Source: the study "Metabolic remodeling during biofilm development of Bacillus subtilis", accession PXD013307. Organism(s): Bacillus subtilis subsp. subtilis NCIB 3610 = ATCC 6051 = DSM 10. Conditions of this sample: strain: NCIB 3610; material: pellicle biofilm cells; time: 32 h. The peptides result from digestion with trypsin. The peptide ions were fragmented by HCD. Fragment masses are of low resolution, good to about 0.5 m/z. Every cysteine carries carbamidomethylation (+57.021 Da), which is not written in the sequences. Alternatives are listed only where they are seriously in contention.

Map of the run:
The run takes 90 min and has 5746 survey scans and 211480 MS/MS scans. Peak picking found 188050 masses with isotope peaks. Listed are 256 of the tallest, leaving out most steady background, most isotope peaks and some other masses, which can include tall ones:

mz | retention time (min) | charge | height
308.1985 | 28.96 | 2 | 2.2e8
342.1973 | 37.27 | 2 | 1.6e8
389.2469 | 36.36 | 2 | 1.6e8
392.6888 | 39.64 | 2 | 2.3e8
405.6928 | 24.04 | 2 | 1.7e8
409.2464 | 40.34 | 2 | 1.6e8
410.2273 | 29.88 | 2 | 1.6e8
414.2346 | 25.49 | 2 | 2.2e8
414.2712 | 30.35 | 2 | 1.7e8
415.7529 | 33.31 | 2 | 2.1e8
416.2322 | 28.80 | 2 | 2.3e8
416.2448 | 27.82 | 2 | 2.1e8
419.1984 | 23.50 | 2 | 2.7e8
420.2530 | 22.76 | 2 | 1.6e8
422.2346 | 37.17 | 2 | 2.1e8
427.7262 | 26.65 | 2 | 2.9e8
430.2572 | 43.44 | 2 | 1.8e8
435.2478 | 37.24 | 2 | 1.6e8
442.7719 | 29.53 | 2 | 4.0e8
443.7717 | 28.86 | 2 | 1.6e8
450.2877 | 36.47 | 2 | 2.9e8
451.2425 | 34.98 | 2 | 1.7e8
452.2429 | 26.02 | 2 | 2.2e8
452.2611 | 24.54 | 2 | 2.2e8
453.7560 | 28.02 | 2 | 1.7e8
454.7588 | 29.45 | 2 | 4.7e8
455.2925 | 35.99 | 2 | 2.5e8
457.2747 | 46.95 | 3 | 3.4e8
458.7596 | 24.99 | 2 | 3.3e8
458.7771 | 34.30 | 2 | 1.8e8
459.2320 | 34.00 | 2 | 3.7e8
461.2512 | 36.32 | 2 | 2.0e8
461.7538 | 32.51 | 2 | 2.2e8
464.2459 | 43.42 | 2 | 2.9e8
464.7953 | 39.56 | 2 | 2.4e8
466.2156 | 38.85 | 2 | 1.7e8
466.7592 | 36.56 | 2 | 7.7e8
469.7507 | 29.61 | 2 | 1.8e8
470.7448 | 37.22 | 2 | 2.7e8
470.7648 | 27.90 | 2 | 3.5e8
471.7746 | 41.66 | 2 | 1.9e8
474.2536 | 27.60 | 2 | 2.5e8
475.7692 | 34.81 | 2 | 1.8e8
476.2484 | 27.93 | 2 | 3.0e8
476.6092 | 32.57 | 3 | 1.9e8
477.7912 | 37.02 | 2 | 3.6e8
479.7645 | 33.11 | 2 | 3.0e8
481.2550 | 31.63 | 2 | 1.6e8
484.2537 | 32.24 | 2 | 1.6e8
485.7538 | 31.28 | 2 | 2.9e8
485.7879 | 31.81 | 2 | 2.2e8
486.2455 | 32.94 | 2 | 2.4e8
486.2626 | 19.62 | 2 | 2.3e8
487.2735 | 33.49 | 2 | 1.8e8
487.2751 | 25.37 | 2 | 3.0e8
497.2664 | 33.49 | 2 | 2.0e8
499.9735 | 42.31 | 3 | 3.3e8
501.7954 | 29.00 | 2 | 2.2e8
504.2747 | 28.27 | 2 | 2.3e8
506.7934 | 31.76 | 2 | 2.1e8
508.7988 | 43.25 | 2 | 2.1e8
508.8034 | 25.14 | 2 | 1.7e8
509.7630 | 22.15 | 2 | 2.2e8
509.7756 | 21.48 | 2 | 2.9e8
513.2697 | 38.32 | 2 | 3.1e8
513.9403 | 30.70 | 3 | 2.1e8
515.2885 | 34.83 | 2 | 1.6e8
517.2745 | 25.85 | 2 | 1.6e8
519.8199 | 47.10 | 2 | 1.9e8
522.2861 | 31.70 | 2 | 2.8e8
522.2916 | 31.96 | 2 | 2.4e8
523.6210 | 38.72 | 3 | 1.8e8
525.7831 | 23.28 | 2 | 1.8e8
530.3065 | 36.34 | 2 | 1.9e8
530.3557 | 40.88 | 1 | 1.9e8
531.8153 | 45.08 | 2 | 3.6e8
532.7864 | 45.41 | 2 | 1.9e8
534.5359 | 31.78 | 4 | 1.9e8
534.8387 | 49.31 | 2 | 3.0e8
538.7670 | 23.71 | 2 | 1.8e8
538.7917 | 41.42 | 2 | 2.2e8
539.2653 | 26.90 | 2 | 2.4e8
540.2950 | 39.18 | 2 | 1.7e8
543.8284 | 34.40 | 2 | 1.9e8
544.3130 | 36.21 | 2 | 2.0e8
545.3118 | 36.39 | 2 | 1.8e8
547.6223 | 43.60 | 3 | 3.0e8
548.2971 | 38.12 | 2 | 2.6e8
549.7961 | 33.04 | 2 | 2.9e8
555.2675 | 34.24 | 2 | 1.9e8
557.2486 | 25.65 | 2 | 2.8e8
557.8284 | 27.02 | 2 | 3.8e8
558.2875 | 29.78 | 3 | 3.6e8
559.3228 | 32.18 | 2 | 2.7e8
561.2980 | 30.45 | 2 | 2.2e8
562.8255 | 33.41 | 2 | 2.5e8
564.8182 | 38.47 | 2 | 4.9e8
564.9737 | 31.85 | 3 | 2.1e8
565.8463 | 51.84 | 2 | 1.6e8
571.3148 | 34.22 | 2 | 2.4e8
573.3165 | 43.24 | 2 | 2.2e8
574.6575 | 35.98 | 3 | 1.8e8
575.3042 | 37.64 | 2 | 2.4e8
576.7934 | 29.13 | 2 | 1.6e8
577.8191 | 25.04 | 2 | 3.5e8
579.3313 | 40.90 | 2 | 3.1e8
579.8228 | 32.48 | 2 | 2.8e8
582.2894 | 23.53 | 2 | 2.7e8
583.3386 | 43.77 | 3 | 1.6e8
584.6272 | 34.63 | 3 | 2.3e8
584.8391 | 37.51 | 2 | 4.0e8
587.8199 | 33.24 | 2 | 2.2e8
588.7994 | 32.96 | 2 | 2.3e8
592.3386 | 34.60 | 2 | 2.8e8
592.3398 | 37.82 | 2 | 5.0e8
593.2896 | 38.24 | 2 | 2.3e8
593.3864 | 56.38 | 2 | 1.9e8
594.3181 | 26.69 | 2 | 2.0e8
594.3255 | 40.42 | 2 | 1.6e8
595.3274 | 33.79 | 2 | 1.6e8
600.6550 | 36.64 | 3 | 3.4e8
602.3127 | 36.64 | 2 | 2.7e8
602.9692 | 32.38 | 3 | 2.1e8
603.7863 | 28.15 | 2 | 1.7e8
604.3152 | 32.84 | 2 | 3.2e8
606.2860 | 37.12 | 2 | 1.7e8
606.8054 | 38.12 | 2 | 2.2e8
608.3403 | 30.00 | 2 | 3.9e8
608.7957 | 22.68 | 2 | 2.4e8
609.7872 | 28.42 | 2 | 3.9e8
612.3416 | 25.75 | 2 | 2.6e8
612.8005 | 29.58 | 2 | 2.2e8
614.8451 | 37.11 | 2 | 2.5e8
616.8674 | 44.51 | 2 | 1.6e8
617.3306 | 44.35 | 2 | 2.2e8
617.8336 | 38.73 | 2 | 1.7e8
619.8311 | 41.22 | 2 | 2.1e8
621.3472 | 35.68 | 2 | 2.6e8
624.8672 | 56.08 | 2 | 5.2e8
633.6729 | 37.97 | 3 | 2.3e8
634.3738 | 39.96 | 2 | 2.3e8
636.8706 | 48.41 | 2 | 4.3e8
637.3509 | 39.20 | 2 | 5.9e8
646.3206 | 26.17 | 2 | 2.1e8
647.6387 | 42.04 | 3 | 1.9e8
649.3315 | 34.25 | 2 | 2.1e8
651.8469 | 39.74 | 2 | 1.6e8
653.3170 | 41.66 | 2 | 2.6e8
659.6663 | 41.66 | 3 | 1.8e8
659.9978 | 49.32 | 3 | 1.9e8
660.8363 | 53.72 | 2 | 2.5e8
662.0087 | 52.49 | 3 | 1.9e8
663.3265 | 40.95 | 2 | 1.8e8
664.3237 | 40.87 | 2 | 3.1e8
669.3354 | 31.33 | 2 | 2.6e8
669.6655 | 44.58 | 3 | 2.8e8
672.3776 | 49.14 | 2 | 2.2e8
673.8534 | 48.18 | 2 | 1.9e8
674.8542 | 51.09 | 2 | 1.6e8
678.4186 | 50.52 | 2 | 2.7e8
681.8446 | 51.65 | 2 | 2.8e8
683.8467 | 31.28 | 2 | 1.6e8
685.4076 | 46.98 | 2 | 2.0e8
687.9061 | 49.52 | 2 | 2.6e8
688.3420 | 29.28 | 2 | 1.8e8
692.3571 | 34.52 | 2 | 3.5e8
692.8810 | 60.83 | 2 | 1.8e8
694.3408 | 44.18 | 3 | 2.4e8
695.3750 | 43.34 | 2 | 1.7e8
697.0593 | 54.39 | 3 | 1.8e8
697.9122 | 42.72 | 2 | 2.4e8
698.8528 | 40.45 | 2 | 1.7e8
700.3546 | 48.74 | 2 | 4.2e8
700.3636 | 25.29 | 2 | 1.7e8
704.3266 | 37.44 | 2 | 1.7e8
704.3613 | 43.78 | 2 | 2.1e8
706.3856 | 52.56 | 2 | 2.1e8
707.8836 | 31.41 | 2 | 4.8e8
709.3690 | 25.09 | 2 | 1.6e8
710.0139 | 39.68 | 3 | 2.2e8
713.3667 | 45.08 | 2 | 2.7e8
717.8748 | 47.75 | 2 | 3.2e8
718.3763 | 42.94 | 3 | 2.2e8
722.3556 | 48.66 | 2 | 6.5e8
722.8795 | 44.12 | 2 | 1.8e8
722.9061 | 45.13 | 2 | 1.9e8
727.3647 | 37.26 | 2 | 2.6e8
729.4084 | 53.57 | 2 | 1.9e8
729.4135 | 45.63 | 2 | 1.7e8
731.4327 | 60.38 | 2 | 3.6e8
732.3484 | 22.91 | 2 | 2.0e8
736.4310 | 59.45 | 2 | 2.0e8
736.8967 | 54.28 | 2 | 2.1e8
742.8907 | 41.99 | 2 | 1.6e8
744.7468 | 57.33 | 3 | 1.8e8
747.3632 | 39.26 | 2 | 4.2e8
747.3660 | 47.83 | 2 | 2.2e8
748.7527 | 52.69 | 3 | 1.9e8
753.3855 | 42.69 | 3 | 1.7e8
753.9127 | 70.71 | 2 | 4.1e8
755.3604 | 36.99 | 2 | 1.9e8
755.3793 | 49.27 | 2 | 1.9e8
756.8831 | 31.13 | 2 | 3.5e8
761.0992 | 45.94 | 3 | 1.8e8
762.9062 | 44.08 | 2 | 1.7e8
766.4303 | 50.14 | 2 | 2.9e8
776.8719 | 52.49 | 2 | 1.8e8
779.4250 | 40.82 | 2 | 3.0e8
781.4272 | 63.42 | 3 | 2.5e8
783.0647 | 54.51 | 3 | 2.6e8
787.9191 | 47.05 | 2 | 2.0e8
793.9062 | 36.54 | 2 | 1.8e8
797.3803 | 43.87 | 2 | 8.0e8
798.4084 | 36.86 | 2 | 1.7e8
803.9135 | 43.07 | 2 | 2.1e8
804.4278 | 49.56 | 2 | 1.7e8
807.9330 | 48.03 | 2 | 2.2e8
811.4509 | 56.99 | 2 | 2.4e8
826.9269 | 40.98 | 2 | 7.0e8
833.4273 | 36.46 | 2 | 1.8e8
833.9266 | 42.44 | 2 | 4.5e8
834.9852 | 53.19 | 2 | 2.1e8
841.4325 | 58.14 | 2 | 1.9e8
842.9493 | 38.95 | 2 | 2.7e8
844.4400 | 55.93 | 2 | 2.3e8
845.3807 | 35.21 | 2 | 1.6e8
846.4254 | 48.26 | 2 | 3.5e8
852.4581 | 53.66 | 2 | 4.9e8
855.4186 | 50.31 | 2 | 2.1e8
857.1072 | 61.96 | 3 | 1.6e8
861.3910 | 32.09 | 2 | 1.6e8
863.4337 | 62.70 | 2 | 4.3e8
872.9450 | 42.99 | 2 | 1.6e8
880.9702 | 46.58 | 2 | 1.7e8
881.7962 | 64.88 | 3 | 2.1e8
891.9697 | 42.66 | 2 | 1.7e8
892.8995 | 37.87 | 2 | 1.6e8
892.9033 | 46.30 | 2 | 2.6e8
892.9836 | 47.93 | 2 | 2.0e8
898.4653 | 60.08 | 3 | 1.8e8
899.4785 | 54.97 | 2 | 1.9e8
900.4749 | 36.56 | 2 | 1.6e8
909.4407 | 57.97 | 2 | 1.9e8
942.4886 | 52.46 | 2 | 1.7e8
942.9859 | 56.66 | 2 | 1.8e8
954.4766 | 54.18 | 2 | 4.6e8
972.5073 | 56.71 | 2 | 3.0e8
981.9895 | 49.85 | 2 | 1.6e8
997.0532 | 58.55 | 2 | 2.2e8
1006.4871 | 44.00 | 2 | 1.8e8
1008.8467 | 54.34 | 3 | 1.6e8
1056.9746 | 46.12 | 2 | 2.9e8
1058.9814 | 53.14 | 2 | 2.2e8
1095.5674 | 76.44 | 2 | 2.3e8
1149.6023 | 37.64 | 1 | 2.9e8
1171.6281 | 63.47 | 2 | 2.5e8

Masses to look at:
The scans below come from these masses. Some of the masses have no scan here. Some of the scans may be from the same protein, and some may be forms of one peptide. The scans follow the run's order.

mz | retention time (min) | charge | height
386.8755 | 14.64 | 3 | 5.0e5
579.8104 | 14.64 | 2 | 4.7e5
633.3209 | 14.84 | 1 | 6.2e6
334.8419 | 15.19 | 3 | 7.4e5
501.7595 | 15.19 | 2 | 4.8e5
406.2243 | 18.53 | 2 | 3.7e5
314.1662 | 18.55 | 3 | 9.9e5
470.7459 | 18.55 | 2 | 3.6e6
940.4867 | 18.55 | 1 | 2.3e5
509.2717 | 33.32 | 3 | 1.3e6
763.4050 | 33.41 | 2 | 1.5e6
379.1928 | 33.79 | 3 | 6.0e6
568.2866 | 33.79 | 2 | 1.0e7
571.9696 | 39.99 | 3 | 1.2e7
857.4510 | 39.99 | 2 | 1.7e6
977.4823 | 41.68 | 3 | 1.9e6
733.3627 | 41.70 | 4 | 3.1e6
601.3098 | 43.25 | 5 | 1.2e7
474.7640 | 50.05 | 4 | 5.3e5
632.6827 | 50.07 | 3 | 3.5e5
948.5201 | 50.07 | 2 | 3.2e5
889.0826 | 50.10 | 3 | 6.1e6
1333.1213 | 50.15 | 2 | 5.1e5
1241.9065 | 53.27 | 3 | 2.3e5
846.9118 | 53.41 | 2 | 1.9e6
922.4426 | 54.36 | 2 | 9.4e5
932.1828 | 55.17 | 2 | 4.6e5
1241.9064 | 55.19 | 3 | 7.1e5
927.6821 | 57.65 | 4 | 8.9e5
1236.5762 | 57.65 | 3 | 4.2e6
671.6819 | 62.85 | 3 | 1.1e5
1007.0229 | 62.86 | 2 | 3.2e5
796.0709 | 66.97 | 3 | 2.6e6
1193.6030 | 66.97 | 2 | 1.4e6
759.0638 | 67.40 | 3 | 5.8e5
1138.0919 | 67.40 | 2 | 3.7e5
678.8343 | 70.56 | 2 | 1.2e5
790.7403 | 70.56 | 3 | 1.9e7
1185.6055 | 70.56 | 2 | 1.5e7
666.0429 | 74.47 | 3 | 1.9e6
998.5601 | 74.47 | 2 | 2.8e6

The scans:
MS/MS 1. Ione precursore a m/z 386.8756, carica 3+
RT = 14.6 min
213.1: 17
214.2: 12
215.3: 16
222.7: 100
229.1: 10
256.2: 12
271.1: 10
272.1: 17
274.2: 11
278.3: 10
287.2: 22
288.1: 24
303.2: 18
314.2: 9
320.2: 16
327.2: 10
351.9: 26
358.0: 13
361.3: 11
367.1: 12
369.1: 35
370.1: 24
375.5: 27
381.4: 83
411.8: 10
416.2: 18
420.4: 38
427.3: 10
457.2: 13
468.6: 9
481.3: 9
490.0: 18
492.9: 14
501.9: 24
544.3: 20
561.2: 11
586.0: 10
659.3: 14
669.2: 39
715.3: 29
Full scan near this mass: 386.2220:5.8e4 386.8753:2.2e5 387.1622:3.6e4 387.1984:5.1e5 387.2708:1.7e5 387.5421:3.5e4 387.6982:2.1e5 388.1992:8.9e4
Shortlist:
- YRHEELRR 99%
Labelled peaks: {"y3²⁺": 222.7, "y4²⁺": 287.2, "b2": 320.2, "y5²⁺": 351.9, "y6²⁺": 420.4, "b3": 457.2, "b7²⁺": 492.9, "b5": 715.3}

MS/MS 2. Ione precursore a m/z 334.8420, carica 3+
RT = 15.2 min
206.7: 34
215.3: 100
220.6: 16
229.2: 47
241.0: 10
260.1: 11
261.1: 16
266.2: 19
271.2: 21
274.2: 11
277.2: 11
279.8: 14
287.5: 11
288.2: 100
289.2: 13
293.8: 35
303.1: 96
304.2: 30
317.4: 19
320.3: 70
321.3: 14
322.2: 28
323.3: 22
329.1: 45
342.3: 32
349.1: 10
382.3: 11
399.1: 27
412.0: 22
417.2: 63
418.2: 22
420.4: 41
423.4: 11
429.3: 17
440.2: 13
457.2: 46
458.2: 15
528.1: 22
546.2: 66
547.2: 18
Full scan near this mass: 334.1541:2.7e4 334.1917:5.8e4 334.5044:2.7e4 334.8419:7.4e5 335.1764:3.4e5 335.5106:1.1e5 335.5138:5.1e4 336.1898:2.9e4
Compared with scan 1, the neutral mass is about 156.10 Da lighter. Shared peaks include scan 1's b2 and b3. Shifted by that mass, divided by the ion's charge: scan 1's y6²⁺ to 342.3 (y5²⁺ here).
Shortlist:
- YRHEELR 99%
Labelled peaks: {"b3²⁺": 229.2, "y2": 288.2, "b4²⁺": 293.8, "b2": 320.3, "p-H2O³⁺": 329.1, "y5²⁺": 342.3, "y3": 417.2, "y3+i": 418.2, "y6²⁺": 420.4, "a3": 429.3, "b3-NH3": 440.2, "b3": 457.2, "b3+i": 458.2, "y4": 546.2, "y4+i": 547.2}

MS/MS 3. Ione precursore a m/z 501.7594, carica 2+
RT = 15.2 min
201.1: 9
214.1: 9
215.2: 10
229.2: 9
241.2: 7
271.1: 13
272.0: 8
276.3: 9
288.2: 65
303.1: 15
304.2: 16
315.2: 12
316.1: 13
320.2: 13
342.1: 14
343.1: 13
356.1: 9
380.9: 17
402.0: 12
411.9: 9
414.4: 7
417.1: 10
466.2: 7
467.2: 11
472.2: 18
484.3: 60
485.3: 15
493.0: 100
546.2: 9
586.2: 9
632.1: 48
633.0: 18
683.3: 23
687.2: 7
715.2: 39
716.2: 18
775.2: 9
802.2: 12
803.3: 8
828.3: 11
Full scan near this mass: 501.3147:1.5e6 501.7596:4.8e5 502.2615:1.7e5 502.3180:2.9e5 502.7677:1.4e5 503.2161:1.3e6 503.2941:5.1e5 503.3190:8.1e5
Same neutral mass as scan 2, in a different charge state and at about the same time. Shared peaks include scan 2's b2, y2, y3, y4 and y5²⁺.
Shortlist:
- YRHEELR 98%
Labelled peaks: {"y2-NH3": 271.1, "y2": 288.2, "b2-NH3": 303.1, "b2": 320.2, "y5²⁺": 342.1, "y3": 417.1, "p-H2O²⁺": 493.0, "y4": 546.2, "b4": 586.2, "y5": 683.3, "a5": 687.2, "b5": 715.2, "b5+i": 716.2, "b6": 828.3}

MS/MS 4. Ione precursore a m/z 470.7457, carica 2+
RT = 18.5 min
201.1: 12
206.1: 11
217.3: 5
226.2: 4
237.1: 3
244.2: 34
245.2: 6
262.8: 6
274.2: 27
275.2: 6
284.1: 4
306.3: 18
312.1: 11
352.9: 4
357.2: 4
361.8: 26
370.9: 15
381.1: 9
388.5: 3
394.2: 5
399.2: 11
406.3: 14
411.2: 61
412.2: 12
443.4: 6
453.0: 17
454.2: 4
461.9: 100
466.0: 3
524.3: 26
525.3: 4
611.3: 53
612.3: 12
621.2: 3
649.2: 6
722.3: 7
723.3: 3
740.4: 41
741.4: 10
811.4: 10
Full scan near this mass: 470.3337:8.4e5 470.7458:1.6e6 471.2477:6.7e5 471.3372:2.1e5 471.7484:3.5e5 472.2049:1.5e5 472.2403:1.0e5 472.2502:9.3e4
Shortlist:
- EAESLHVR 99%
Labelled peaks: {"b2": 201.1, "y4²⁺": 262.8, "y2": 274.2, "y5²⁺": 306.3, "b3-H2O": 312.1, "y6-H2O²⁺": 361.8, "y6²⁺": 370.9, "y3-NH3": 394.2, "b4-H2O": 399.2, "y7²⁺": 406.3, "y3": 411.2, "y3+i": 412.2, "p-H2O²⁺": 461.9, "y4": 524.3, "y4+i": 525.3, "y5": 611.3, "y5+i": 612.3, "y6-H2O": 722.3, "y6": 740.4, "y6+i": 741.4, "y7": 811.4}

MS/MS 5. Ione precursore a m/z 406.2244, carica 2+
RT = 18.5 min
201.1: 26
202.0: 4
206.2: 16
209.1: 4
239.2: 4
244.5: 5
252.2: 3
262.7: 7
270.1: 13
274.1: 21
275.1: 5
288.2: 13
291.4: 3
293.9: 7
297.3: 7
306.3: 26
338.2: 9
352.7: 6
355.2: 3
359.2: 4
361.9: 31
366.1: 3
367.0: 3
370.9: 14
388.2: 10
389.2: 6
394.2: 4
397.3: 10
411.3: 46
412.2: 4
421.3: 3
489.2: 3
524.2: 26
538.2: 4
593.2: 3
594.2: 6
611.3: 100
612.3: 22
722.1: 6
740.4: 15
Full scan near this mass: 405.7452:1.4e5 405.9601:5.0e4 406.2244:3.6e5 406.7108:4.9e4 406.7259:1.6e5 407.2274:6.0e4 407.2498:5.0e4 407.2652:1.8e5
Compared with scan 4, this peptide measures about 129.04 Da lighter. The two peak together, so the shorter may have broken off the longer in the ion source. Shared peaks include that scan's y2, y3, y4, y4²⁺, y5, y5²⁺, y6 and y6²⁺.
Shortlist:
- AESLHVR 99%
Labelled peaks: {"b2": 201.1, "y4²⁺": 262.7, "b3-H2O": 270.1, "y2": 274.1, "b3": 288.2, "y5²⁺": 306.3, "y6-H2O²⁺": 361.9, "y6²⁺": 370.9, "y3-NH3": 394.2, "p-H2O²⁺": 397.3, "y3": 411.3, "y3+i": 412.2, "y4": 524.2, "b5": 538.2, "y5": 611.3, "y5+i": 612.3, "y6": 740.4}

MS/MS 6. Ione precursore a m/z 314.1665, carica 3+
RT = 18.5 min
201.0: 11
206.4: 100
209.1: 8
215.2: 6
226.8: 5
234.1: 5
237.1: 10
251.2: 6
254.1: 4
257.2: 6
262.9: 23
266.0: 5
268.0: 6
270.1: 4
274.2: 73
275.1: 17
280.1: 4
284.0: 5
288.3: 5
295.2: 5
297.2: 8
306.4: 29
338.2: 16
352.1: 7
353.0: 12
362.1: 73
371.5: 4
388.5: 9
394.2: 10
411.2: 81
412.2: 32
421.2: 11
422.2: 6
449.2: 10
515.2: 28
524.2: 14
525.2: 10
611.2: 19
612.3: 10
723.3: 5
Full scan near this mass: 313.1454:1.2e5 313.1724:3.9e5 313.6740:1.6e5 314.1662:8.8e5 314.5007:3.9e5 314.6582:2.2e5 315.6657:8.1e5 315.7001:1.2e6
The same neutral mass as scan 4, at another charge and at about the same time. Shared peaks include scan 4's b2, y2, y3, y4, y4²⁺, y5 and y5²⁺.
Shortlist:
- EAESLHVR 99%
Labelled peaks: {"b2": 201.0, "y3²⁺": 206.4, "b4²⁺": 209.1, "y4²⁺": 262.9, "y2": 274.2, "y5-H2O²⁺": 297.2, "y5²⁺": 306.4, "y3-NH3": 394.2, "y3": 411.2, "y4": 524.2, "y5": 611.2, "y5+i": 612.3}

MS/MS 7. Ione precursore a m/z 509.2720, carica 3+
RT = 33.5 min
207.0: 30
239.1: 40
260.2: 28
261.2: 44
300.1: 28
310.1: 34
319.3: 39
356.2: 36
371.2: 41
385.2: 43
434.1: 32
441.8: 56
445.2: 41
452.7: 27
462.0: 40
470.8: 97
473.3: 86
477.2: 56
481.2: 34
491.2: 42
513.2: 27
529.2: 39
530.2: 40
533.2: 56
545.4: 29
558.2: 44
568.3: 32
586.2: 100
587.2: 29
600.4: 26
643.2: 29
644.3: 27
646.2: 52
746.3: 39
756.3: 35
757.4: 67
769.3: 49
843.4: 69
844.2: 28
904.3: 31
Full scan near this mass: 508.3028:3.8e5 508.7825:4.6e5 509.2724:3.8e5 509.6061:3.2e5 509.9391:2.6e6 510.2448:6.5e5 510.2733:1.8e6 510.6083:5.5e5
Shortlist:
- HTAYLPPSDVNALK 99%
Labelled peaks: {"b2": 239.1, "y2": 260.2, "b3": 310.1, "b8²⁺": 434.1, "y4": 445.2, "y9²⁺": 470.8, "b5": 586.2, "b5+i": 587.2, "y7": 746.3, "y8": 843.4, "y8+i": 844.2}

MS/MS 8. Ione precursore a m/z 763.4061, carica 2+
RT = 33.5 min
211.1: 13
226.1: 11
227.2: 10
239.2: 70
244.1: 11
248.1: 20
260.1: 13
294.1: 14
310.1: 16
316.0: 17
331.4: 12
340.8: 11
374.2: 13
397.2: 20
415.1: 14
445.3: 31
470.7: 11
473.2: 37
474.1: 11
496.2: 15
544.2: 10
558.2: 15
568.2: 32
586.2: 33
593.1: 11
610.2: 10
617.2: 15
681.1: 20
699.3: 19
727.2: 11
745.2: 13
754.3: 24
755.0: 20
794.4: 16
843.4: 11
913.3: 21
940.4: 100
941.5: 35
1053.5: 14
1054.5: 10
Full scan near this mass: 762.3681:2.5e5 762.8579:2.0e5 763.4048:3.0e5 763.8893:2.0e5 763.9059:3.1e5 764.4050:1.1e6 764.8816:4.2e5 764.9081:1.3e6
The same neutral mass as scan 7, in a different charge state and at about the same time. Shared peaks include that scan's b2, b3, b5, y2, y4, y8 and y9²⁺.
Shortlist:
- HTAYLPPSDVNALK 99%
Labelled peaks: {"a2": 211.1, "b2": 239.2, "y2": 260.1, "b3": 310.1, "y4": 445.3, "y9²⁺": 470.7, "b4": 473.2, "b4+i": 474.1, "y5": 544.2, "b5-H2O": 568.2, "b5": 586.2, "p-H2O²⁺": 754.3, "y8": 843.4, "y9": 940.4, "y9+i": 941.5, "y10": 1053.5, "y10+i": 1054.5}

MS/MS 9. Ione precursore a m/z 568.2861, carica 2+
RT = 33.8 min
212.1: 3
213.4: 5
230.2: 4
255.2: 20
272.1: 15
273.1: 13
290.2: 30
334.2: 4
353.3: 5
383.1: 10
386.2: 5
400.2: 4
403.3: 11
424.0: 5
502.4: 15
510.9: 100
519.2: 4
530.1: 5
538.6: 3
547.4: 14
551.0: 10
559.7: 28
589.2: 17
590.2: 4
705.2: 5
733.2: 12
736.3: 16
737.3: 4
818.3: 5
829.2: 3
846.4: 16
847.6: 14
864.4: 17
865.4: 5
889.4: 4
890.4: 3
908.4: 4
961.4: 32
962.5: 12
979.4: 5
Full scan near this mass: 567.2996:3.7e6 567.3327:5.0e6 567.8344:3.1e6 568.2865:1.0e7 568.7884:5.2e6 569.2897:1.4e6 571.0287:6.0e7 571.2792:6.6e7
Shortlist:
- DRQFWLDR 99%
Labelled peaks: {"b2-NH3": 255.2, "b2": 272.1, "y2": 290.2, "b3-NH3": 383.1, "y3-NH3": 386.2, "b3": 400.2, "y3": 403.3, "y7²⁺": 510.9, "a4": 519.2, "b4-NH3": 530.1, "y4": 589.2, "y4+i": 590.2, "a5": 705.2, "b5": 733.2, "y5": 736.3, "y5+i": 737.3, "a6": 818.3, "b6": 846.4, "y6": 864.4, "y6+i": 865.4, "b7": 961.4, "b7+i": 962.5}

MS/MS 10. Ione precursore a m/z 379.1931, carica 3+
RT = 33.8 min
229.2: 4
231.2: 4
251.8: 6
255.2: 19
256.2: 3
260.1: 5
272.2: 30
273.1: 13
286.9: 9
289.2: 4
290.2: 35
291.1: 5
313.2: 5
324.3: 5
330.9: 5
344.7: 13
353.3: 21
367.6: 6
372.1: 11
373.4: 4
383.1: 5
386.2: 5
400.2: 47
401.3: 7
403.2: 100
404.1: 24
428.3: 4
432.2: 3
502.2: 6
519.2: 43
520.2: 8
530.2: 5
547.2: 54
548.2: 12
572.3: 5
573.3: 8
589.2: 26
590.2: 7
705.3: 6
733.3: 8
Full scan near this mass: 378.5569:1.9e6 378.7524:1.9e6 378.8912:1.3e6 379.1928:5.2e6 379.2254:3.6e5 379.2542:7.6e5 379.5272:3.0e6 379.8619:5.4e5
The same neutral mass as scan 9, at another charge and at about the same time. Recurring here: scan 9's b2, b3, b5, y2, y3 and y4.
Shortlist:
- DRQFWLDR 98%
Labelled peaks: {"b2-NH3": 255.2, "b2": 272.2, "y2": 290.2, "a3": 372.1, "b3-NH3": 383.1, "b3": 400.2, "b3+i": 401.3, "y3": 403.2, "y3+i": 404.1, "b4": 547.2, "b4+i": 548.2, "y4": 589.2, "y4+i": 590.2, "b5": 733.3}

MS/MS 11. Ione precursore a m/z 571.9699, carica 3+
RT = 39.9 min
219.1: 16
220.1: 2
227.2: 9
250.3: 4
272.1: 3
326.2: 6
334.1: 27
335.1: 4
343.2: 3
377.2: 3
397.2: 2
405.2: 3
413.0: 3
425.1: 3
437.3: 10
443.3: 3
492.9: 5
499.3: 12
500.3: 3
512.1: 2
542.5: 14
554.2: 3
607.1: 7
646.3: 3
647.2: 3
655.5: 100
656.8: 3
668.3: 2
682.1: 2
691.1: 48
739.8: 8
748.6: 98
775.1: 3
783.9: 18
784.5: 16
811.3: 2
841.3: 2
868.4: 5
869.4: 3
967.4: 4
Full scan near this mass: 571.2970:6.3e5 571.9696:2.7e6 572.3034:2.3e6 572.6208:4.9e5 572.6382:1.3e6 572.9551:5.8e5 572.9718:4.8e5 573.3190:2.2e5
Shortlist:
- FADAPEVVSLADRAPR 99%
Labelled peaks: {"b2": 219.1, "y4²⁺": 250.3, "y2": 272.1, "y3-NH3": 326.2, "b3": 334.1, "y3": 343.2, "a4": 377.2, "b4": 405.2, "y12³⁺": 437.3, "y8²⁺": 443.3, "y9²⁺": 492.9, "y4": 499.3, "y4+i": 500.3, "y10²⁺": 542.5, "y11²⁺": 607.1, "y12²⁺": 655.5, "y6-NH3": 668.3, "y13²⁺": 691.1, "y14²⁺": 748.6, "y15²⁺": 783.9}

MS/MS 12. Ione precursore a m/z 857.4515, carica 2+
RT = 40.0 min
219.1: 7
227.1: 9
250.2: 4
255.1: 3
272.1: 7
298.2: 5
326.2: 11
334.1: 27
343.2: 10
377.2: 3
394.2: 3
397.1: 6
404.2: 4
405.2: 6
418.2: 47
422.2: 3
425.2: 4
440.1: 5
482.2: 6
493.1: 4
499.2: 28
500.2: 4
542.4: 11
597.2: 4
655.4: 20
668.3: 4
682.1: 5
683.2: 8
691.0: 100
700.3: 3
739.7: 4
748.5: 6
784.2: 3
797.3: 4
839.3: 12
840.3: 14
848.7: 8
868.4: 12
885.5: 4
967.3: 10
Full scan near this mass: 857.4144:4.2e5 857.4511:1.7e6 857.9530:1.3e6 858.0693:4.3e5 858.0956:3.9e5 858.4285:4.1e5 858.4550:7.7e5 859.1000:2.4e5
The same neutral mass as scan 11, in a different charge state and at about the same time. Recurring here: that scan's b4, y2, y3, y4, y10²⁺, y12²⁺, y13²⁺ and y14²⁺.
Shortlist:
- FADAPEVVSLADRAPR 99%
Labelled peaks: {"b2": 219.1, "y2-NH3": 255.1, "y2": 272.1, "y3-NH3": 326.2, "b3": 334.1, "y3": 343.2, "a4": 377.2, "b4": 405.2, "y4-NH3": 482.2, "y4": 499.2, "y4+i": 500.2, "y10²⁺": 542.4, "y5-NH3": 597.2, "y12²⁺": 655.4, "y6-NH3": 668.3, "y13²⁺": 691.0, "y14²⁺": 748.5, "y8-NH3": 868.4, "y8": 885.5}

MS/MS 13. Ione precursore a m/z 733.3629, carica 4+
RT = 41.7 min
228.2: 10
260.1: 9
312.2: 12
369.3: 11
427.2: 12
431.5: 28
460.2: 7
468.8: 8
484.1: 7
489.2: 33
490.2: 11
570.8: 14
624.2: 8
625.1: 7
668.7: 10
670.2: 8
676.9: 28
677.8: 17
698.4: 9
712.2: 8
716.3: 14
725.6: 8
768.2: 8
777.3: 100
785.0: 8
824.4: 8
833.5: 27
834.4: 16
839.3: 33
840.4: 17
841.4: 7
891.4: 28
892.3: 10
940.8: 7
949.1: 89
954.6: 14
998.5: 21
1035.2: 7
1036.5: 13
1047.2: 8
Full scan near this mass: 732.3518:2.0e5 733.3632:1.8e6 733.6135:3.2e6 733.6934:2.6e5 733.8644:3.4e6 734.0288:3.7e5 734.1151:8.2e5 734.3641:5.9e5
Shortlist:
- GTTHNLSAGPVDDLSINVYDRTDGSGLR 90%
Labelled peaks: {"b3": 260.1, "y8²⁺": 431.5, "b10²⁺": 468.8, "y5": 489.2, "y5+i": 490.2, "b6": 624.2, "y12²⁺": 676.9, "y14²⁺": 777.3, "y15-H2O²⁺": 824.4, "y15²⁺": 833.5, "b9": 839.3, "b9+i": 840.4, "y16²⁺ or y25³⁺": 891.4}

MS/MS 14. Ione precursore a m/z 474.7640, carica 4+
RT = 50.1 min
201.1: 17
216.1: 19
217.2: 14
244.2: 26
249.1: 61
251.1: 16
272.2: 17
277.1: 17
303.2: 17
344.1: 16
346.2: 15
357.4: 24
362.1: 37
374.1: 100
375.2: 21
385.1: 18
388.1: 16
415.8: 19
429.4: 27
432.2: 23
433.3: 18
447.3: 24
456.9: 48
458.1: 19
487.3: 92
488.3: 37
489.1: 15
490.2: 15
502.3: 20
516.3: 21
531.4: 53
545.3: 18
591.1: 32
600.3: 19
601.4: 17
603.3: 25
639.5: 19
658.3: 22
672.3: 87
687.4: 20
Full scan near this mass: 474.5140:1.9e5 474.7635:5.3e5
Shortlist:
- IHHIAIDGFGFSLIAQR picked at isotope +1 99%
Labelled peaks: {"y4²⁺": 244.2, "b2": 251.1, "y2": 303.2, "y3": 374.1, "y3+i": 375.2, "b3": 388.1, "b8²⁺": 429.4, "y4": 487.3, "y4+i": 488.3, "b10²⁺": 531.4, "y5": 600.3, "b12-H2O²⁺": 639.5, "y6": 687.4}

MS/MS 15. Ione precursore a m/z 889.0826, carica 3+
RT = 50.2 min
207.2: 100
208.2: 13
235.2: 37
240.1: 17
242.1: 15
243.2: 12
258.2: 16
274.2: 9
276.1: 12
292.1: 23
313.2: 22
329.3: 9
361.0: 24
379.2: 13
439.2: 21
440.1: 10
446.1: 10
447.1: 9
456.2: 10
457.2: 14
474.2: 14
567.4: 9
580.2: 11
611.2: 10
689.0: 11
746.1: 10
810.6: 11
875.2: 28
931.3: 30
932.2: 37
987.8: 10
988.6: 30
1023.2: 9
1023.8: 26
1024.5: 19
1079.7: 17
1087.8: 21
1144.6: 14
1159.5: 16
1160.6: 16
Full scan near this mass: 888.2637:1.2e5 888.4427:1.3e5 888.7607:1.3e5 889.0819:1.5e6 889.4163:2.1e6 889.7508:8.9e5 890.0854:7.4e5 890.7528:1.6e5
Shortlist:
- SFGSLQAILEEDTDYRGSEQYEK 99%
Labelled peaks: {"a2": 207.2, "b2": 235.2, "y2-H2O": 258.2, "b3-H2O": 274.2, "y2": 276.1, "b3": 292.1, "b4-H2O": 361.0, "b4": 379.2, "y3": 439.2, "b5-H2O": 474.2, "y4": 567.4, "y9²⁺": 580.2, "y12²⁺": 746.1, "y13²⁺": 810.6, "y14²⁺": 875.2, "y15²⁺": 931.3, "y16²⁺": 987.8, "y17²⁺": 1023.8, "y18²⁺": 1087.8, "y9": 1159.5}

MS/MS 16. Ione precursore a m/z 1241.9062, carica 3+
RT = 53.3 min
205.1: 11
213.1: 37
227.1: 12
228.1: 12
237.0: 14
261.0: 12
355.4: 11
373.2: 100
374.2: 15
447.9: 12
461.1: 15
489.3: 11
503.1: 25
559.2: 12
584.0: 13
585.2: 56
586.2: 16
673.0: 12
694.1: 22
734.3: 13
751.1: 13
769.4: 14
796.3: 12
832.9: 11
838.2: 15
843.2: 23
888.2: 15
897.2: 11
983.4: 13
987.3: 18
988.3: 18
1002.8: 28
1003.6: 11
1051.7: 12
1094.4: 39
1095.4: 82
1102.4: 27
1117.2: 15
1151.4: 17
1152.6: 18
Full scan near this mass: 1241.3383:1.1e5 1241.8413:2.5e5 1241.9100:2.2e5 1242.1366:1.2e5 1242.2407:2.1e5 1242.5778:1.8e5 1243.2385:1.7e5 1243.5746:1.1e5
Shortlist:
- FGENMDGPWQM(+15.99)INPSPDVQLHVIDVSSEPDPEK 90%
Labelled peaks: {"b2": 205.1, "y3": 373.2, "y3+i": 374.2, "y5": 585.2, "y5+i": 586.2, "b6": 694.1, "b7": 751.1, "y8": 888.2, "y9": 987.3, "y18²⁺": 1002.8, "y20²⁺": 1094.4, "y10": 1102.4, "y21²⁺": 1151.4}

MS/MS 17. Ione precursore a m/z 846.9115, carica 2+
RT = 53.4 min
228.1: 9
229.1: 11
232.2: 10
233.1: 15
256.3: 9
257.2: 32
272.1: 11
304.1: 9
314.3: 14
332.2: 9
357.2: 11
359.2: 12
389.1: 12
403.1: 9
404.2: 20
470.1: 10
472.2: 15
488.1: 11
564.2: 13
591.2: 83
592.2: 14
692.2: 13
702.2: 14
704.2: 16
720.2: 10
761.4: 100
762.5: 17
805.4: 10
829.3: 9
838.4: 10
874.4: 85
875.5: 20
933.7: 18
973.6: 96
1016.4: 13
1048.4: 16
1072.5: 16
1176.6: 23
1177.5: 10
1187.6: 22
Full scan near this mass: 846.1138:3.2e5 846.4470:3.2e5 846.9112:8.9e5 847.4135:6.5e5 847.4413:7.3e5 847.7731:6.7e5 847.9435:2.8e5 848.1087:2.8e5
Shortlist:
- MTGSEDVVLGLPMMGR 99%
Labelled peaks: {"y2": 232.2, "b2": 233.1, "b3-H2O": 272.1, "b4-H2O": 359.2, "b5-H2O": 488.1, "y5": 591.2, "y5+i": 592.2, "a7": 692.2, "b7-H2O": 702.2, "y6": 704.2, "b7": 720.2, "y7": 761.4, "y7+i": 762.5, "y8": 874.4, "y8+i": 875.5, "y9": 973.6, "y10": 1072.5, "y11": 1187.6}

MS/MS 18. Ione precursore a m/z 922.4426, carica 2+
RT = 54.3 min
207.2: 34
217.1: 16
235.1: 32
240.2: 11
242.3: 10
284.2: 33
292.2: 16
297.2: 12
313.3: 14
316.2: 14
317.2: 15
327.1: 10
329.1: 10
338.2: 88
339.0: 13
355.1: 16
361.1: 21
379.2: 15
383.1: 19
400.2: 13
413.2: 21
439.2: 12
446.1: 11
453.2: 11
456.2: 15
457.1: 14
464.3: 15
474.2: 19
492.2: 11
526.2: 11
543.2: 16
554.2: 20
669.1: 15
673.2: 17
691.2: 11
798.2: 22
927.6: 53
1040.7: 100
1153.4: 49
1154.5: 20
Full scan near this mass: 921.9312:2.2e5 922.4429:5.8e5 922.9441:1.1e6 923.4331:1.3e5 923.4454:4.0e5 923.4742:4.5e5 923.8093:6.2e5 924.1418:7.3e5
Against scan 15, this peptide measures about 821.36 Da lighter. Recurring here: scan 15's b2, b3 and b4. Shifted by that mass: that scan's y9 to 338.2 (y2 here).
Shortlist:
- SFGSLQAILEEDTDYR 99%
Labelled peaks: {"a2": 207.2, "b2-H2O": 217.1, "b2": 235.1, "b3": 292.2, "y2": 338.2, "b4-H2O": 361.1, "b4": 379.2, "y3": 453.2, "a5": 464.3, "b5-H2O": 474.2, "b5": 492.2, "y4": 554.2, "y5": 669.1, "b7-H2O": 673.2, "b7": 691.2, "y6": 798.2, "y7": 927.6, "y8": 1040.7, "y9": 1153.4, "y9+i": 1154.5}

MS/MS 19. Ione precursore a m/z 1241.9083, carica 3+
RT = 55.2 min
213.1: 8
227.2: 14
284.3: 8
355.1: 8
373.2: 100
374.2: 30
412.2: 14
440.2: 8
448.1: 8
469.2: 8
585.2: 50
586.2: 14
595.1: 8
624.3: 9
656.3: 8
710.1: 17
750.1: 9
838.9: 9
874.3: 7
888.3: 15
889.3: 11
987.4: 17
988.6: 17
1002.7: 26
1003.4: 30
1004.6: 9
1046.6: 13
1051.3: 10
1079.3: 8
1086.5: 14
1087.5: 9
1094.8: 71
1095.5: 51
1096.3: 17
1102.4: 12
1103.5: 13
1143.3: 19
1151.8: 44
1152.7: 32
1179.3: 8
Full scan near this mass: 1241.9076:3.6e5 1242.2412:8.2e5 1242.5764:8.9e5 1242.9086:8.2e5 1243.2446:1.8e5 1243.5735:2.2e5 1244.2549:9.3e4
Same precursor as scan 16, but 2 min later. A modification may sit on another residue here, which would move the fragments between the two sites. The peaks in common include that scan's y3, y5, y8, y9, y10, y18²⁺, y20²⁺ and y21²⁺.
Shortlist:
- FGENM(+15.99)DGPWQMINPSPDVQLHVIDVSSEPDPEK 80%
- FGENMDGPWQM(+15.99)INPSPDVQLHVIDVSSEPDPEK 5%
The doubt is over which residue is modified.
Labelled peaks under the best match: {"y3-H2O": 355.1, "y3": 373.2, "y3+i": 374.2, "b4": 448.1, "y5": 585.2, "y5+i": 586.2, "b5": 595.1, "b6": 710.1, "b7-NH3": 750.1, "y8": 888.3, "y9": 987.4, "y18²⁺": 1002.7, "y20²⁺": 1094.8, "y10": 1102.4, "y21²⁺": 1151.8}

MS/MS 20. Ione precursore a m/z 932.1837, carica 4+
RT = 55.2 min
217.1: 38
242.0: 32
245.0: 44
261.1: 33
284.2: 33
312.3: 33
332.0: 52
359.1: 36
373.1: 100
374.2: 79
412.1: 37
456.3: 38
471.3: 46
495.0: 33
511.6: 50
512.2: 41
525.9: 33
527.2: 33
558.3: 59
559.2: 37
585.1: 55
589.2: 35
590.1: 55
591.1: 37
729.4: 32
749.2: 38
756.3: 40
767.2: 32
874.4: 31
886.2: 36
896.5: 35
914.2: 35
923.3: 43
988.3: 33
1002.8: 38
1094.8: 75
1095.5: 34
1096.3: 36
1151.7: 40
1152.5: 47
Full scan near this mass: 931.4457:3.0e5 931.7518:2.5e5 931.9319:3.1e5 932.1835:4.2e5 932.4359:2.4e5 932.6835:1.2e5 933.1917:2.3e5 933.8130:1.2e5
Shortlist:
- FGENM(+15.99)DGPWQMINPSPDVQLHVIDVSSEPDPEK picked at isotope +2 80%
- FGENMDGPWQM(+15.99)INPSPDVQLHVIDVSSEPDPEK picked at isotope +2 5%
The doubt is over which residue is modified.
Labelled peaks under the best match: {"y3": 373.1, "y5": 585.1, "b7": 767.2, "y16²⁺": 896.5, "y18²⁺": 1002.8, "y20²⁺": 1094.8, "y21²⁺": 1151.7}

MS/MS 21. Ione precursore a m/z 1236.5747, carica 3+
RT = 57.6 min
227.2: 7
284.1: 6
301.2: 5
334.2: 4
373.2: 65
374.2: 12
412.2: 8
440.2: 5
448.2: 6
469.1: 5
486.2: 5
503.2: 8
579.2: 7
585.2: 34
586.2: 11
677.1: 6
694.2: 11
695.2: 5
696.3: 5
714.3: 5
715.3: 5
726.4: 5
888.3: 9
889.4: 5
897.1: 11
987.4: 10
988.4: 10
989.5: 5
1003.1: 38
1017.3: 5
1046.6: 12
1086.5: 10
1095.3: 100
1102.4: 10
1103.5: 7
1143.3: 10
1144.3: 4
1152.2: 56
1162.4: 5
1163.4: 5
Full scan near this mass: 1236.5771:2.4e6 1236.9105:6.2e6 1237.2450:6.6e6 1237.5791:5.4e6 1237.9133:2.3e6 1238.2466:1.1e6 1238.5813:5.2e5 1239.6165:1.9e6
Compared with scan 16, the neutral mass is about 15.99 Da lighter. The peaks in common include that scan's b6, y3, y5, y8, y9 and y10.
Shortlist:
- FGENMDGPWQMINPSPDVQLHVIDVSSEPDPEK 90%
Labelled peaks: {"b3": 334.2, "y3": 373.2, "y3+i": 374.2, "b4": 448.2, "b5": 579.2, "y5": 585.2, "y5+i": 586.2, "b6-NH3": 677.1, "b6": 694.2, "b6+i": 695.2, "y6-H2O": 696.3, "y6": 714.3, "y13²⁺": 726.4, "y8": 888.3, "y8+i": 889.4, "y9": 987.4, "b9-NH3": 1017.3, "y10": 1102.4, "y10+i": 1103.5, "b10": 1162.4}

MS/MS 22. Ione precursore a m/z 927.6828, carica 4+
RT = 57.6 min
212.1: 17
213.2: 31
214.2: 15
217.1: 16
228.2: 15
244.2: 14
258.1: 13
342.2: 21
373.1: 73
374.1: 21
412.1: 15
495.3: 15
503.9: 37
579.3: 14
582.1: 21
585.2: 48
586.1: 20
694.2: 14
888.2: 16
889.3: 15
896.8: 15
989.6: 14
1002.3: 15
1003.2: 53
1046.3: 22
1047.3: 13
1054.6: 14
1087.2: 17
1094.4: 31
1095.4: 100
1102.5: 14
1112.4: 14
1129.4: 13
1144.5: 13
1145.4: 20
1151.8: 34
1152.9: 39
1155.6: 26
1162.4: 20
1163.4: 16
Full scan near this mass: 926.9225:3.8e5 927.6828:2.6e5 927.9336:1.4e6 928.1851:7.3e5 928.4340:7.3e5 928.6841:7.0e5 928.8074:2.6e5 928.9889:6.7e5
The same neutral mass as scan 21, in a different charge state and at about the same time. Recurring here: that scan's b5, b6, b10, y3, y5, y8 and y10.
Shortlist:
- FGENMDGPWQMINPSPDVQLHVIDVSSEPDPEK 90%
Labelled peaks: {"y2-H2O": 258.1, "y3": 373.1, "y3+i": 374.1, "b5": 579.3, "y5": 585.2, "y5+i": 586.1, "b6": 694.2, "y8": 888.2, "y16²⁺": 896.8, "y18²⁺": 1002.3, "y19²⁺": 1046.3, "y20²⁺": 1094.4, "y10": 1102.5, "b20²⁺": 1129.4, "b10-H2O": 1144.5, "b10-NH3": 1145.4, "y21²⁺": 1151.8, "b10": 1162.4, "b10+i": 1163.4}

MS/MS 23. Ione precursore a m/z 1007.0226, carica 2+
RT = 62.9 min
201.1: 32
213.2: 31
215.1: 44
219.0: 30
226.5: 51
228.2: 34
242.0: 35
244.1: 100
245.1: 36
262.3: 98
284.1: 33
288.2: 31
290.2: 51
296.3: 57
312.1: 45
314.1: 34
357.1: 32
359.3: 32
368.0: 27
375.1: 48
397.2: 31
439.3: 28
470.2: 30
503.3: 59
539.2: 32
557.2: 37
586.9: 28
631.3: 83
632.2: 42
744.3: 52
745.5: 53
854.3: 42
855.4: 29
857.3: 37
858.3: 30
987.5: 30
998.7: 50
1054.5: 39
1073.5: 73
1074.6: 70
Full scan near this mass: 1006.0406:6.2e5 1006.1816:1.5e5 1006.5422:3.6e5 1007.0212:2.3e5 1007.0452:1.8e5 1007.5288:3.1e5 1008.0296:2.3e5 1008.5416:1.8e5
Shortlist:
- LTVSSSMSFSELIQQISR 99%
Labelled peaks: {"b2": 215.1, "y2": 262.3, "b3": 314.1, "y3": 375.1, "b5-H2O": 470.2, "y4": 503.3, "b6-H2O": 557.2, "y5": 631.3, "y5+i": 632.2, "y6": 744.3, "y7": 857.3, "y9": 1073.5}

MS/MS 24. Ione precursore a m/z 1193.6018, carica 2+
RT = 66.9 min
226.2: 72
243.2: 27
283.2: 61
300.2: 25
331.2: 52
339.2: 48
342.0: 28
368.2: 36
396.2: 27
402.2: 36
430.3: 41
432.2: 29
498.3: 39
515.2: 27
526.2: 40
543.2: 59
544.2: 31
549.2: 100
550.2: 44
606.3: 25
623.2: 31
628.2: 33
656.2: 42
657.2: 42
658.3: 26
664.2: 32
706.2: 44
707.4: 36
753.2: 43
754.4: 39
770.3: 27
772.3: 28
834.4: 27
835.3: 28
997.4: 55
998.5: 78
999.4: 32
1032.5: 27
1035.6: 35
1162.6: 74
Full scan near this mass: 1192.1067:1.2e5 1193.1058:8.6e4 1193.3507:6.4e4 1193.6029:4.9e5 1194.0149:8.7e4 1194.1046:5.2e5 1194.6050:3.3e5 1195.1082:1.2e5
Shortlist:
- LFGPQINLM(+15.99)PFDYGLDFAGVR 90%
Labelled peaks: {"b2-H2O": 243.2, "b3-H2O": 300.2, "y3": 331.2, "y4": 402.2, "a5": 515.2, "b5-NH3": 526.2, "b5": 543.2, "y5": 549.2, "y5+i": 550.2, "b6": 656.2, "y6": 664.2, "b7": 770.3, "y8": 834.4, "y9": 997.4}

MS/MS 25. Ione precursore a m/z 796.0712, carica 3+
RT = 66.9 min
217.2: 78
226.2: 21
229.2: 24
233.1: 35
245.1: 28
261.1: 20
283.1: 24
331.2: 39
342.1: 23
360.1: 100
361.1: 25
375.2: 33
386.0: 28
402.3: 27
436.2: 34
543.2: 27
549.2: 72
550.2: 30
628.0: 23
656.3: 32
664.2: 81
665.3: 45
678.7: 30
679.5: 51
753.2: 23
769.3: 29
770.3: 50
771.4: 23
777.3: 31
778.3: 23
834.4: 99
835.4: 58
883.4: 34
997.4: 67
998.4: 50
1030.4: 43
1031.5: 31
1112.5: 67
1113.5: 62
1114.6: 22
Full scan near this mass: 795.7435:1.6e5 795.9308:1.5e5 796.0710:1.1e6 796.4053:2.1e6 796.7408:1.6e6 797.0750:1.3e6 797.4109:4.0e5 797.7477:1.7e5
Same neutral mass as scan 24, at another charge and at about the same time. Shared peaks include that scan's b6, b7, y3, y4, y5, y6, y8 and y9.
Shortlist:
- LFGPQINLM(+15.99)PFDYGLDFAGVR 99%
Labelled peaks: {"a2": 233.1, "b2": 261.1, "y3": 331.2, "y4": 402.3, "b5": 543.2, "y5": 549.2, "y5+i": 550.2, "b6": 656.3, "y6": 664.2, "y6+i": 665.3, "y12²⁺": 678.7, "b7-NH3": 753.2, "b7": 770.3, "b7+i": 771.4, "y7": 777.3, "y8": 834.4, "y8+i": 835.4, "b8": 883.4, "y9": 997.4, "y9+i": 998.4, "b9": 1030.4, "b9+i": 1031.5, "y10": 1112.5}

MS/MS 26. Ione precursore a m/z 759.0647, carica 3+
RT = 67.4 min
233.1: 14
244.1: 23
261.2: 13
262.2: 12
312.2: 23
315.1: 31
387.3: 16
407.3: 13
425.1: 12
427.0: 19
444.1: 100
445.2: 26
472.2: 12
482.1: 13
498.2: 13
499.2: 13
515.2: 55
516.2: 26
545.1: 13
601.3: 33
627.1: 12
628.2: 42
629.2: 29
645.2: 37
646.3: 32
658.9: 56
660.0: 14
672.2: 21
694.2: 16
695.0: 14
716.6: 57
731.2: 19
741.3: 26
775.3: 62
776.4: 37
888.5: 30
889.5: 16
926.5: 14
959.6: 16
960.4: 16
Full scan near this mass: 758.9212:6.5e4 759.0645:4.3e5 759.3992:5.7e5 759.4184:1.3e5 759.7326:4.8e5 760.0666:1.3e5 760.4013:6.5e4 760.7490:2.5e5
Shortlist:
- PVDLGYAPLFNEALFIAGPDR 99%
Labelled peaks: {"b3": 312.2, "y3": 387.3, "b4-H2O or b8²⁺": 407.3, "b4": 425.1, "y4": 444.1, "y4+i": 445.2, "b5": 482.1, "y5-NH3": 498.2, "y5": 515.2, "y10²⁺": 545.1, "y6": 628.2, "b6": 645.2, "b12²⁺": 658.9, "b13²⁺": 694.2, "y7": 775.3, "y7+i": 776.4, "y8": 888.5, "y8+i": 889.5, "b9": 926.5, "y9": 959.6}

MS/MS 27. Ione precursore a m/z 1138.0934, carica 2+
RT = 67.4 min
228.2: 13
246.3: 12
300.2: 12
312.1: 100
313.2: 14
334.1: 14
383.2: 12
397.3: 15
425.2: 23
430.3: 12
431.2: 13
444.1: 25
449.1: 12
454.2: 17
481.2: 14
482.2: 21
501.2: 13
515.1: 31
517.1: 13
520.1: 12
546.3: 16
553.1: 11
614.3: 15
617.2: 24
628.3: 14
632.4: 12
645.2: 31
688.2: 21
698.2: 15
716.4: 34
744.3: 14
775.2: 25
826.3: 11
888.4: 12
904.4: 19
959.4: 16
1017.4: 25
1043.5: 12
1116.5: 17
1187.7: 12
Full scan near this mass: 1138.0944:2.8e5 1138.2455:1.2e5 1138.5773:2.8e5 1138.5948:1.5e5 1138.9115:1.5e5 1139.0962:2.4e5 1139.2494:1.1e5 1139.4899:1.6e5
The same neutral mass as scan 26, at another charge and at about the same time. Recurring here: that scan's b5, b6, y4, y5, y6, y7, y8 and y9.
Shortlist:
- PVDLGYAPLFNEALFIAGPDR 99%
Labelled peaks: {"b3": 312.1, "b4": 425.2, "y4": 444.1, "a5": 454.2, "b5": 482.2, "y5": 515.1, "a6": 617.2, "y6": 628.3, "b6": 645.2, "a7": 688.2, "b7": 716.4, "y7": 775.2, "y8": 888.4, "y9": 959.4}

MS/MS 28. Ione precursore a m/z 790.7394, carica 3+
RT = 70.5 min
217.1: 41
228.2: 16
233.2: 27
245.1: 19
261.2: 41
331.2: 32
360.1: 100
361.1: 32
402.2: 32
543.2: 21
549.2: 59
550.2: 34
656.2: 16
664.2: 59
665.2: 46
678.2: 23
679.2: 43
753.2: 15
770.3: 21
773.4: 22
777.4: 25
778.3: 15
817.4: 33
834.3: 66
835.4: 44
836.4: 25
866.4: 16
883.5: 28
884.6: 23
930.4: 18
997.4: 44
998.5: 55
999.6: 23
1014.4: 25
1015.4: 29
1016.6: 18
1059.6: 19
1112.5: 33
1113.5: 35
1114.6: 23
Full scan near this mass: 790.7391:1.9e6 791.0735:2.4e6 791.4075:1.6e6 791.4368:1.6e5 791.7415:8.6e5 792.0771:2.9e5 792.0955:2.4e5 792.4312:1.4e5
Relative to scan 24, the neutral mass is about 15.99 Da lighter. Shared peaks include scan 24's b6, b7, y3, y4, y5, y6, y8 and y9.
Shortlist:
- LFGPQINLMPFDYGLDFAGVR 99%
Labelled peaks: {"a2": 233.2, "b2": 261.2, "y3": 331.2, "y4": 402.2, "b5": 543.2, "y5": 549.2, "b6": 656.2, "y6": 664.2, "y12²⁺": 679.2, "b7-NH3": 753.2, "b7": 770.3, "y7": 777.4, "y7+i": 778.3, "y8": 834.3, "y8+i": 835.4, "b8-NH3": 866.4, "b8": 883.5, "y9": 997.4, "b9": 1014.4, "y10": 1112.5}

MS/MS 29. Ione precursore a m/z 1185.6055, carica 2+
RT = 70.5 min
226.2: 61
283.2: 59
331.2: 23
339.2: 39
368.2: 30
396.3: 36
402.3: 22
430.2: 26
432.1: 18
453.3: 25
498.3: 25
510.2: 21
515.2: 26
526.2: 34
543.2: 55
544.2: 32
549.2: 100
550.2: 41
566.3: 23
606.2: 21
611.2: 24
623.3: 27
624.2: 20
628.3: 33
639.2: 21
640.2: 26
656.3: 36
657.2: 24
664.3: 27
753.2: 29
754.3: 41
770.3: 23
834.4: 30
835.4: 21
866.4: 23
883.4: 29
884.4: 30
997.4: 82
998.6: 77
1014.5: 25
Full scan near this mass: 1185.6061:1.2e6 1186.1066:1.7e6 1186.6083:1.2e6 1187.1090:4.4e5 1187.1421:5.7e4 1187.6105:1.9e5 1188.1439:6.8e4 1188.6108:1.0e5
The same neutral mass as scan 28, in a different charge state and at about the same time. Shared peaks include scan 28's b8, b9, y3, y4, y5, y6, y8 and y9.
Shortlist:
- LFGPQINLMPFDYGLDFAGVR 99%
Labelled peaks: {"y3": 331.2, "y4": 402.3, "a5": 515.2, "b5-NH3": 526.2, "b5": 543.2, "y5": 549.2, "y5+i": 550.2, "a6": 628.3, "b6-NH3": 639.2, "b6": 656.3, "y6": 664.3, "b7-NH3": 753.2, "b7": 770.3, "y8": 834.4, "b8-NH3": 866.4, "b8": 883.4, "y9": 997.4, "b9": 1014.5}

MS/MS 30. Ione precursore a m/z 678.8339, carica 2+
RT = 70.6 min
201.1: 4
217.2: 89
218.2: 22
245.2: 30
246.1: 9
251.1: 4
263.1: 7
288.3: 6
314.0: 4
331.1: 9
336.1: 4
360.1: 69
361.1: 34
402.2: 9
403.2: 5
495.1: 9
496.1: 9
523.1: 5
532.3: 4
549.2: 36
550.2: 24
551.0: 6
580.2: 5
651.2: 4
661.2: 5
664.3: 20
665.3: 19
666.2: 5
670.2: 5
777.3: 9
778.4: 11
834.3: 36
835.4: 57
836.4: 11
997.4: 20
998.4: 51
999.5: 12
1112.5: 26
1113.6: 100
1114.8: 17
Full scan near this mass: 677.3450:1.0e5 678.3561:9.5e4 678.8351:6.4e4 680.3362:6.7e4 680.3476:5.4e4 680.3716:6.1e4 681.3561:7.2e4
Against scan 28, the neutral mass is about 1013.54 Da lighter. The two peak together, so the shorter may have broken off the longer in the ion source. The peaks in common include scan 28's y3, y4, y5, y6, y7, y8, y9 and y10.
Shortlist:
- PFDYGLDFAGVR 99%
Labelled peaks: {"a2": 217.2, "b2": 245.2, "y3-NH3": 314.0, "y3": 331.1, "b3": 360.1, "y4": 402.2, "a4": 495.1, "b4": 523.1, "y5-NH3": 532.3, "y5": 549.2, "b5": 580.2, "y6": 664.3, "y7": 777.3, "y8": 834.3, "y9": 997.4, "y10": 1112.5}

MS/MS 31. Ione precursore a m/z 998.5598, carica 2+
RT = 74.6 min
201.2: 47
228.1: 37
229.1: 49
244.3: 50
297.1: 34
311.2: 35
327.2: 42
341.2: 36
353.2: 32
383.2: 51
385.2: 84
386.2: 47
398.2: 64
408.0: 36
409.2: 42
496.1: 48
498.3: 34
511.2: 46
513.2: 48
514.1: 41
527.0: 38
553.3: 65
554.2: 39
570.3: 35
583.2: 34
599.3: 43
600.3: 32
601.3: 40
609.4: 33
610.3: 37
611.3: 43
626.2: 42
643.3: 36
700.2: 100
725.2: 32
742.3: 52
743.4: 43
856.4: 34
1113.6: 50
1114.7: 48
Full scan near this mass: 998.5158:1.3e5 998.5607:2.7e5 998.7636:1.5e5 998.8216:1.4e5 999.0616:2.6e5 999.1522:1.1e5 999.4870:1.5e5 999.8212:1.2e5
Shortlist:
- IGSASLNVPAMVMNLLPLR 90%
Labelled peaks: {"b4-H2O": 311.2, "y3": 385.2, "b5-H2O": 398.2, "y4": 498.3, "b6-H2O": 511.2, "y5": 611.3, "b7-NH3": 626.2, "b7": 643.3, "y6": 725.2, "b8": 742.3, "y7": 856.4}

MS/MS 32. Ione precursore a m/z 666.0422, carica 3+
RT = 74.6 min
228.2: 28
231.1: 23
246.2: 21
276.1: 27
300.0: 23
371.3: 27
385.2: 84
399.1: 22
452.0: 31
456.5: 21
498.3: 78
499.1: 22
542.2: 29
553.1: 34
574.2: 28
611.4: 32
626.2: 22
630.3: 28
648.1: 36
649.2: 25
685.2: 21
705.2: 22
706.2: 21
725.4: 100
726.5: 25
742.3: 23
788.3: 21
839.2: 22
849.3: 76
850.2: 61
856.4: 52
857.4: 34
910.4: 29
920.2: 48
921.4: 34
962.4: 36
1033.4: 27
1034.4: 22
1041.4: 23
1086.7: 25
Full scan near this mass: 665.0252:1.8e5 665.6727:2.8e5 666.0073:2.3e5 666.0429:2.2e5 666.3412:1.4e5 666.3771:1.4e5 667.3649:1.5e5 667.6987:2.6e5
The same neutral mass as scan 31, at another charge and at about the same time. Shared peaks include scan 31's b8, y3, y4, y5, y6 and y7.
Shortlist:
- IGSASLNVPAMVMNLLPLR 99%
Labelled peaks: {"y3": 385.2, "y4": 498.3, "y4+i": 499.1, "y5": 611.4, "b7-NH3": 626.2, "y6": 725.4, "y6+i": 726.5, "b8": 742.3, "y7": 856.4, "y7+i": 857.4, "b10": 910.4, "b11": 1041.4, "y9": 1086.7}

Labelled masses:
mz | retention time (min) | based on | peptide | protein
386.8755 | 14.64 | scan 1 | YRHEELRR | dhbF
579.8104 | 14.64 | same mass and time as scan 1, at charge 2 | YRHEELRR | dhbF
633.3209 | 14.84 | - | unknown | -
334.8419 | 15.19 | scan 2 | YRHEELR | dhbF
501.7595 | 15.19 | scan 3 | YRHEELR | dhbF
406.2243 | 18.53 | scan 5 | AESLHVR | dhbF
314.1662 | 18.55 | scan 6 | EAESLHVR | dhbF
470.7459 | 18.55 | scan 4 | EAESLHVR | dhbF
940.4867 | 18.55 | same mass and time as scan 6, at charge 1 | EAESLHVR | dhbF
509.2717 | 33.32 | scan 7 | HTAYLPPSDVNALK | dhbF
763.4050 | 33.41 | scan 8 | HTAYLPPSDVNALK | dhbF
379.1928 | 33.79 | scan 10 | DRQFWLDR | dhbF
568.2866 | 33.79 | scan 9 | DRQFWLDR | dhbF
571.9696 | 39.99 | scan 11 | FADAPEVVSLADRAPR | dhbF
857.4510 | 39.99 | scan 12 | FADAPEVVSLADRAPR | dhbF
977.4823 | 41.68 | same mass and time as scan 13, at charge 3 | GTTHNLSAGPVDDLSINVYDRTDGSGLR | dhbF
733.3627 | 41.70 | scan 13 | GTTHNLSAGPVDDLSINVYDRTDGSGLR | dhbF
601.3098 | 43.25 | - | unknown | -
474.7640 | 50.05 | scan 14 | IHHIAIDGFGFSLIAQR picked at isotope +1 | dhbF
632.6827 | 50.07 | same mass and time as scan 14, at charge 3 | IHHIAIDGFGFSLIAQR picked at isotope +1 | dhbF
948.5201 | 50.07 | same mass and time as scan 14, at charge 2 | IHHIAIDGFGFSLIAQR picked at isotope +1 | dhbF
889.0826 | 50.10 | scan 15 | SFGSLQAILEEDTDYRGSEQYEK | dhbF
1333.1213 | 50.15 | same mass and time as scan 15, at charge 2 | SFGSLQAILEEDTDYRGSEQYEK | dhbF
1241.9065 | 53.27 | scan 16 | FGENMDGPWQM(+15.99)INPSPDVQLHVIDVSSEPDPEK | dhbF
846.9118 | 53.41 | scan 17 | MTGSEDVVLGLPMMGR | dhbF
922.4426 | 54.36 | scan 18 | SFGSLQAILEEDTDYR | dhbF
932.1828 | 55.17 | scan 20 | FGENM(+15.99)DGPWQMINPSPDVQLHVIDVSSEPDPEK picked at isotope +2 (site uncertain) | dhbF
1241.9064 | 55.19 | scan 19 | FGENM(+15.99)DGPWQMINPSPDVQLHVIDVSSEPDPEK (site uncertain) | dhbF
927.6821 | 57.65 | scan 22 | FGENMDGPWQMINPSPDVQLHVIDVSSEPDPEK | dhbF
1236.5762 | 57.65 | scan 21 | FGENMDGPWQMINPSPDVQLHVIDVSSEPDPEK | dhbF
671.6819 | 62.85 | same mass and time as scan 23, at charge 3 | LTVSSSMSFSELIQQISR | dhbF
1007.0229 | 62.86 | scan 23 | LTVSSSMSFSELIQQISR | dhbF
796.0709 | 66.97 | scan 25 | LFGPQINLM(+15.99)PFDYGLDFAGVR | dhbF
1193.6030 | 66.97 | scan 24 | LFGPQINLM(+15.99)PFDYGLDFAGVR | dhbF
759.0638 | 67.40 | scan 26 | PVDLGYAPLFNEALFIAGPDR | dhbF
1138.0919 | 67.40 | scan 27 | PVDLGYAPLFNEALFIAGPDR | dhbF
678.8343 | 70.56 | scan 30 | PFDYGLDFAGVR | dhbF
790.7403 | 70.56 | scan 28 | LFGPQINLMPFDYGLDFAGVR | dhbF
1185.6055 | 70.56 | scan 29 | LFGPQINLMPFDYGLDFAGVR | dhbF
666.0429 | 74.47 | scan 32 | IGSASLNVPAMVMNLLPLR | dhbF
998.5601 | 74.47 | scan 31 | IGSASLNVPAMVMNLLPLR | dhbF

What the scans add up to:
- Scans 1, 2, 3, 4, 5, 6, 7, 8, 9, 10, 11, 12, 13, 14, 15, 16, 17, 18, 19, 20, 21, 22, 23, 24, 25, 26, 27, 28, 29, 30, 31 and 32: 18 peptides of Dimodular nonribosomal peptide synthase (dhbF, P45745). These scans cover residues 58-98, 111-131, 138-154, 172-218, 226-239, 264-316, 327-334 and 345-393 of its 2378 residues.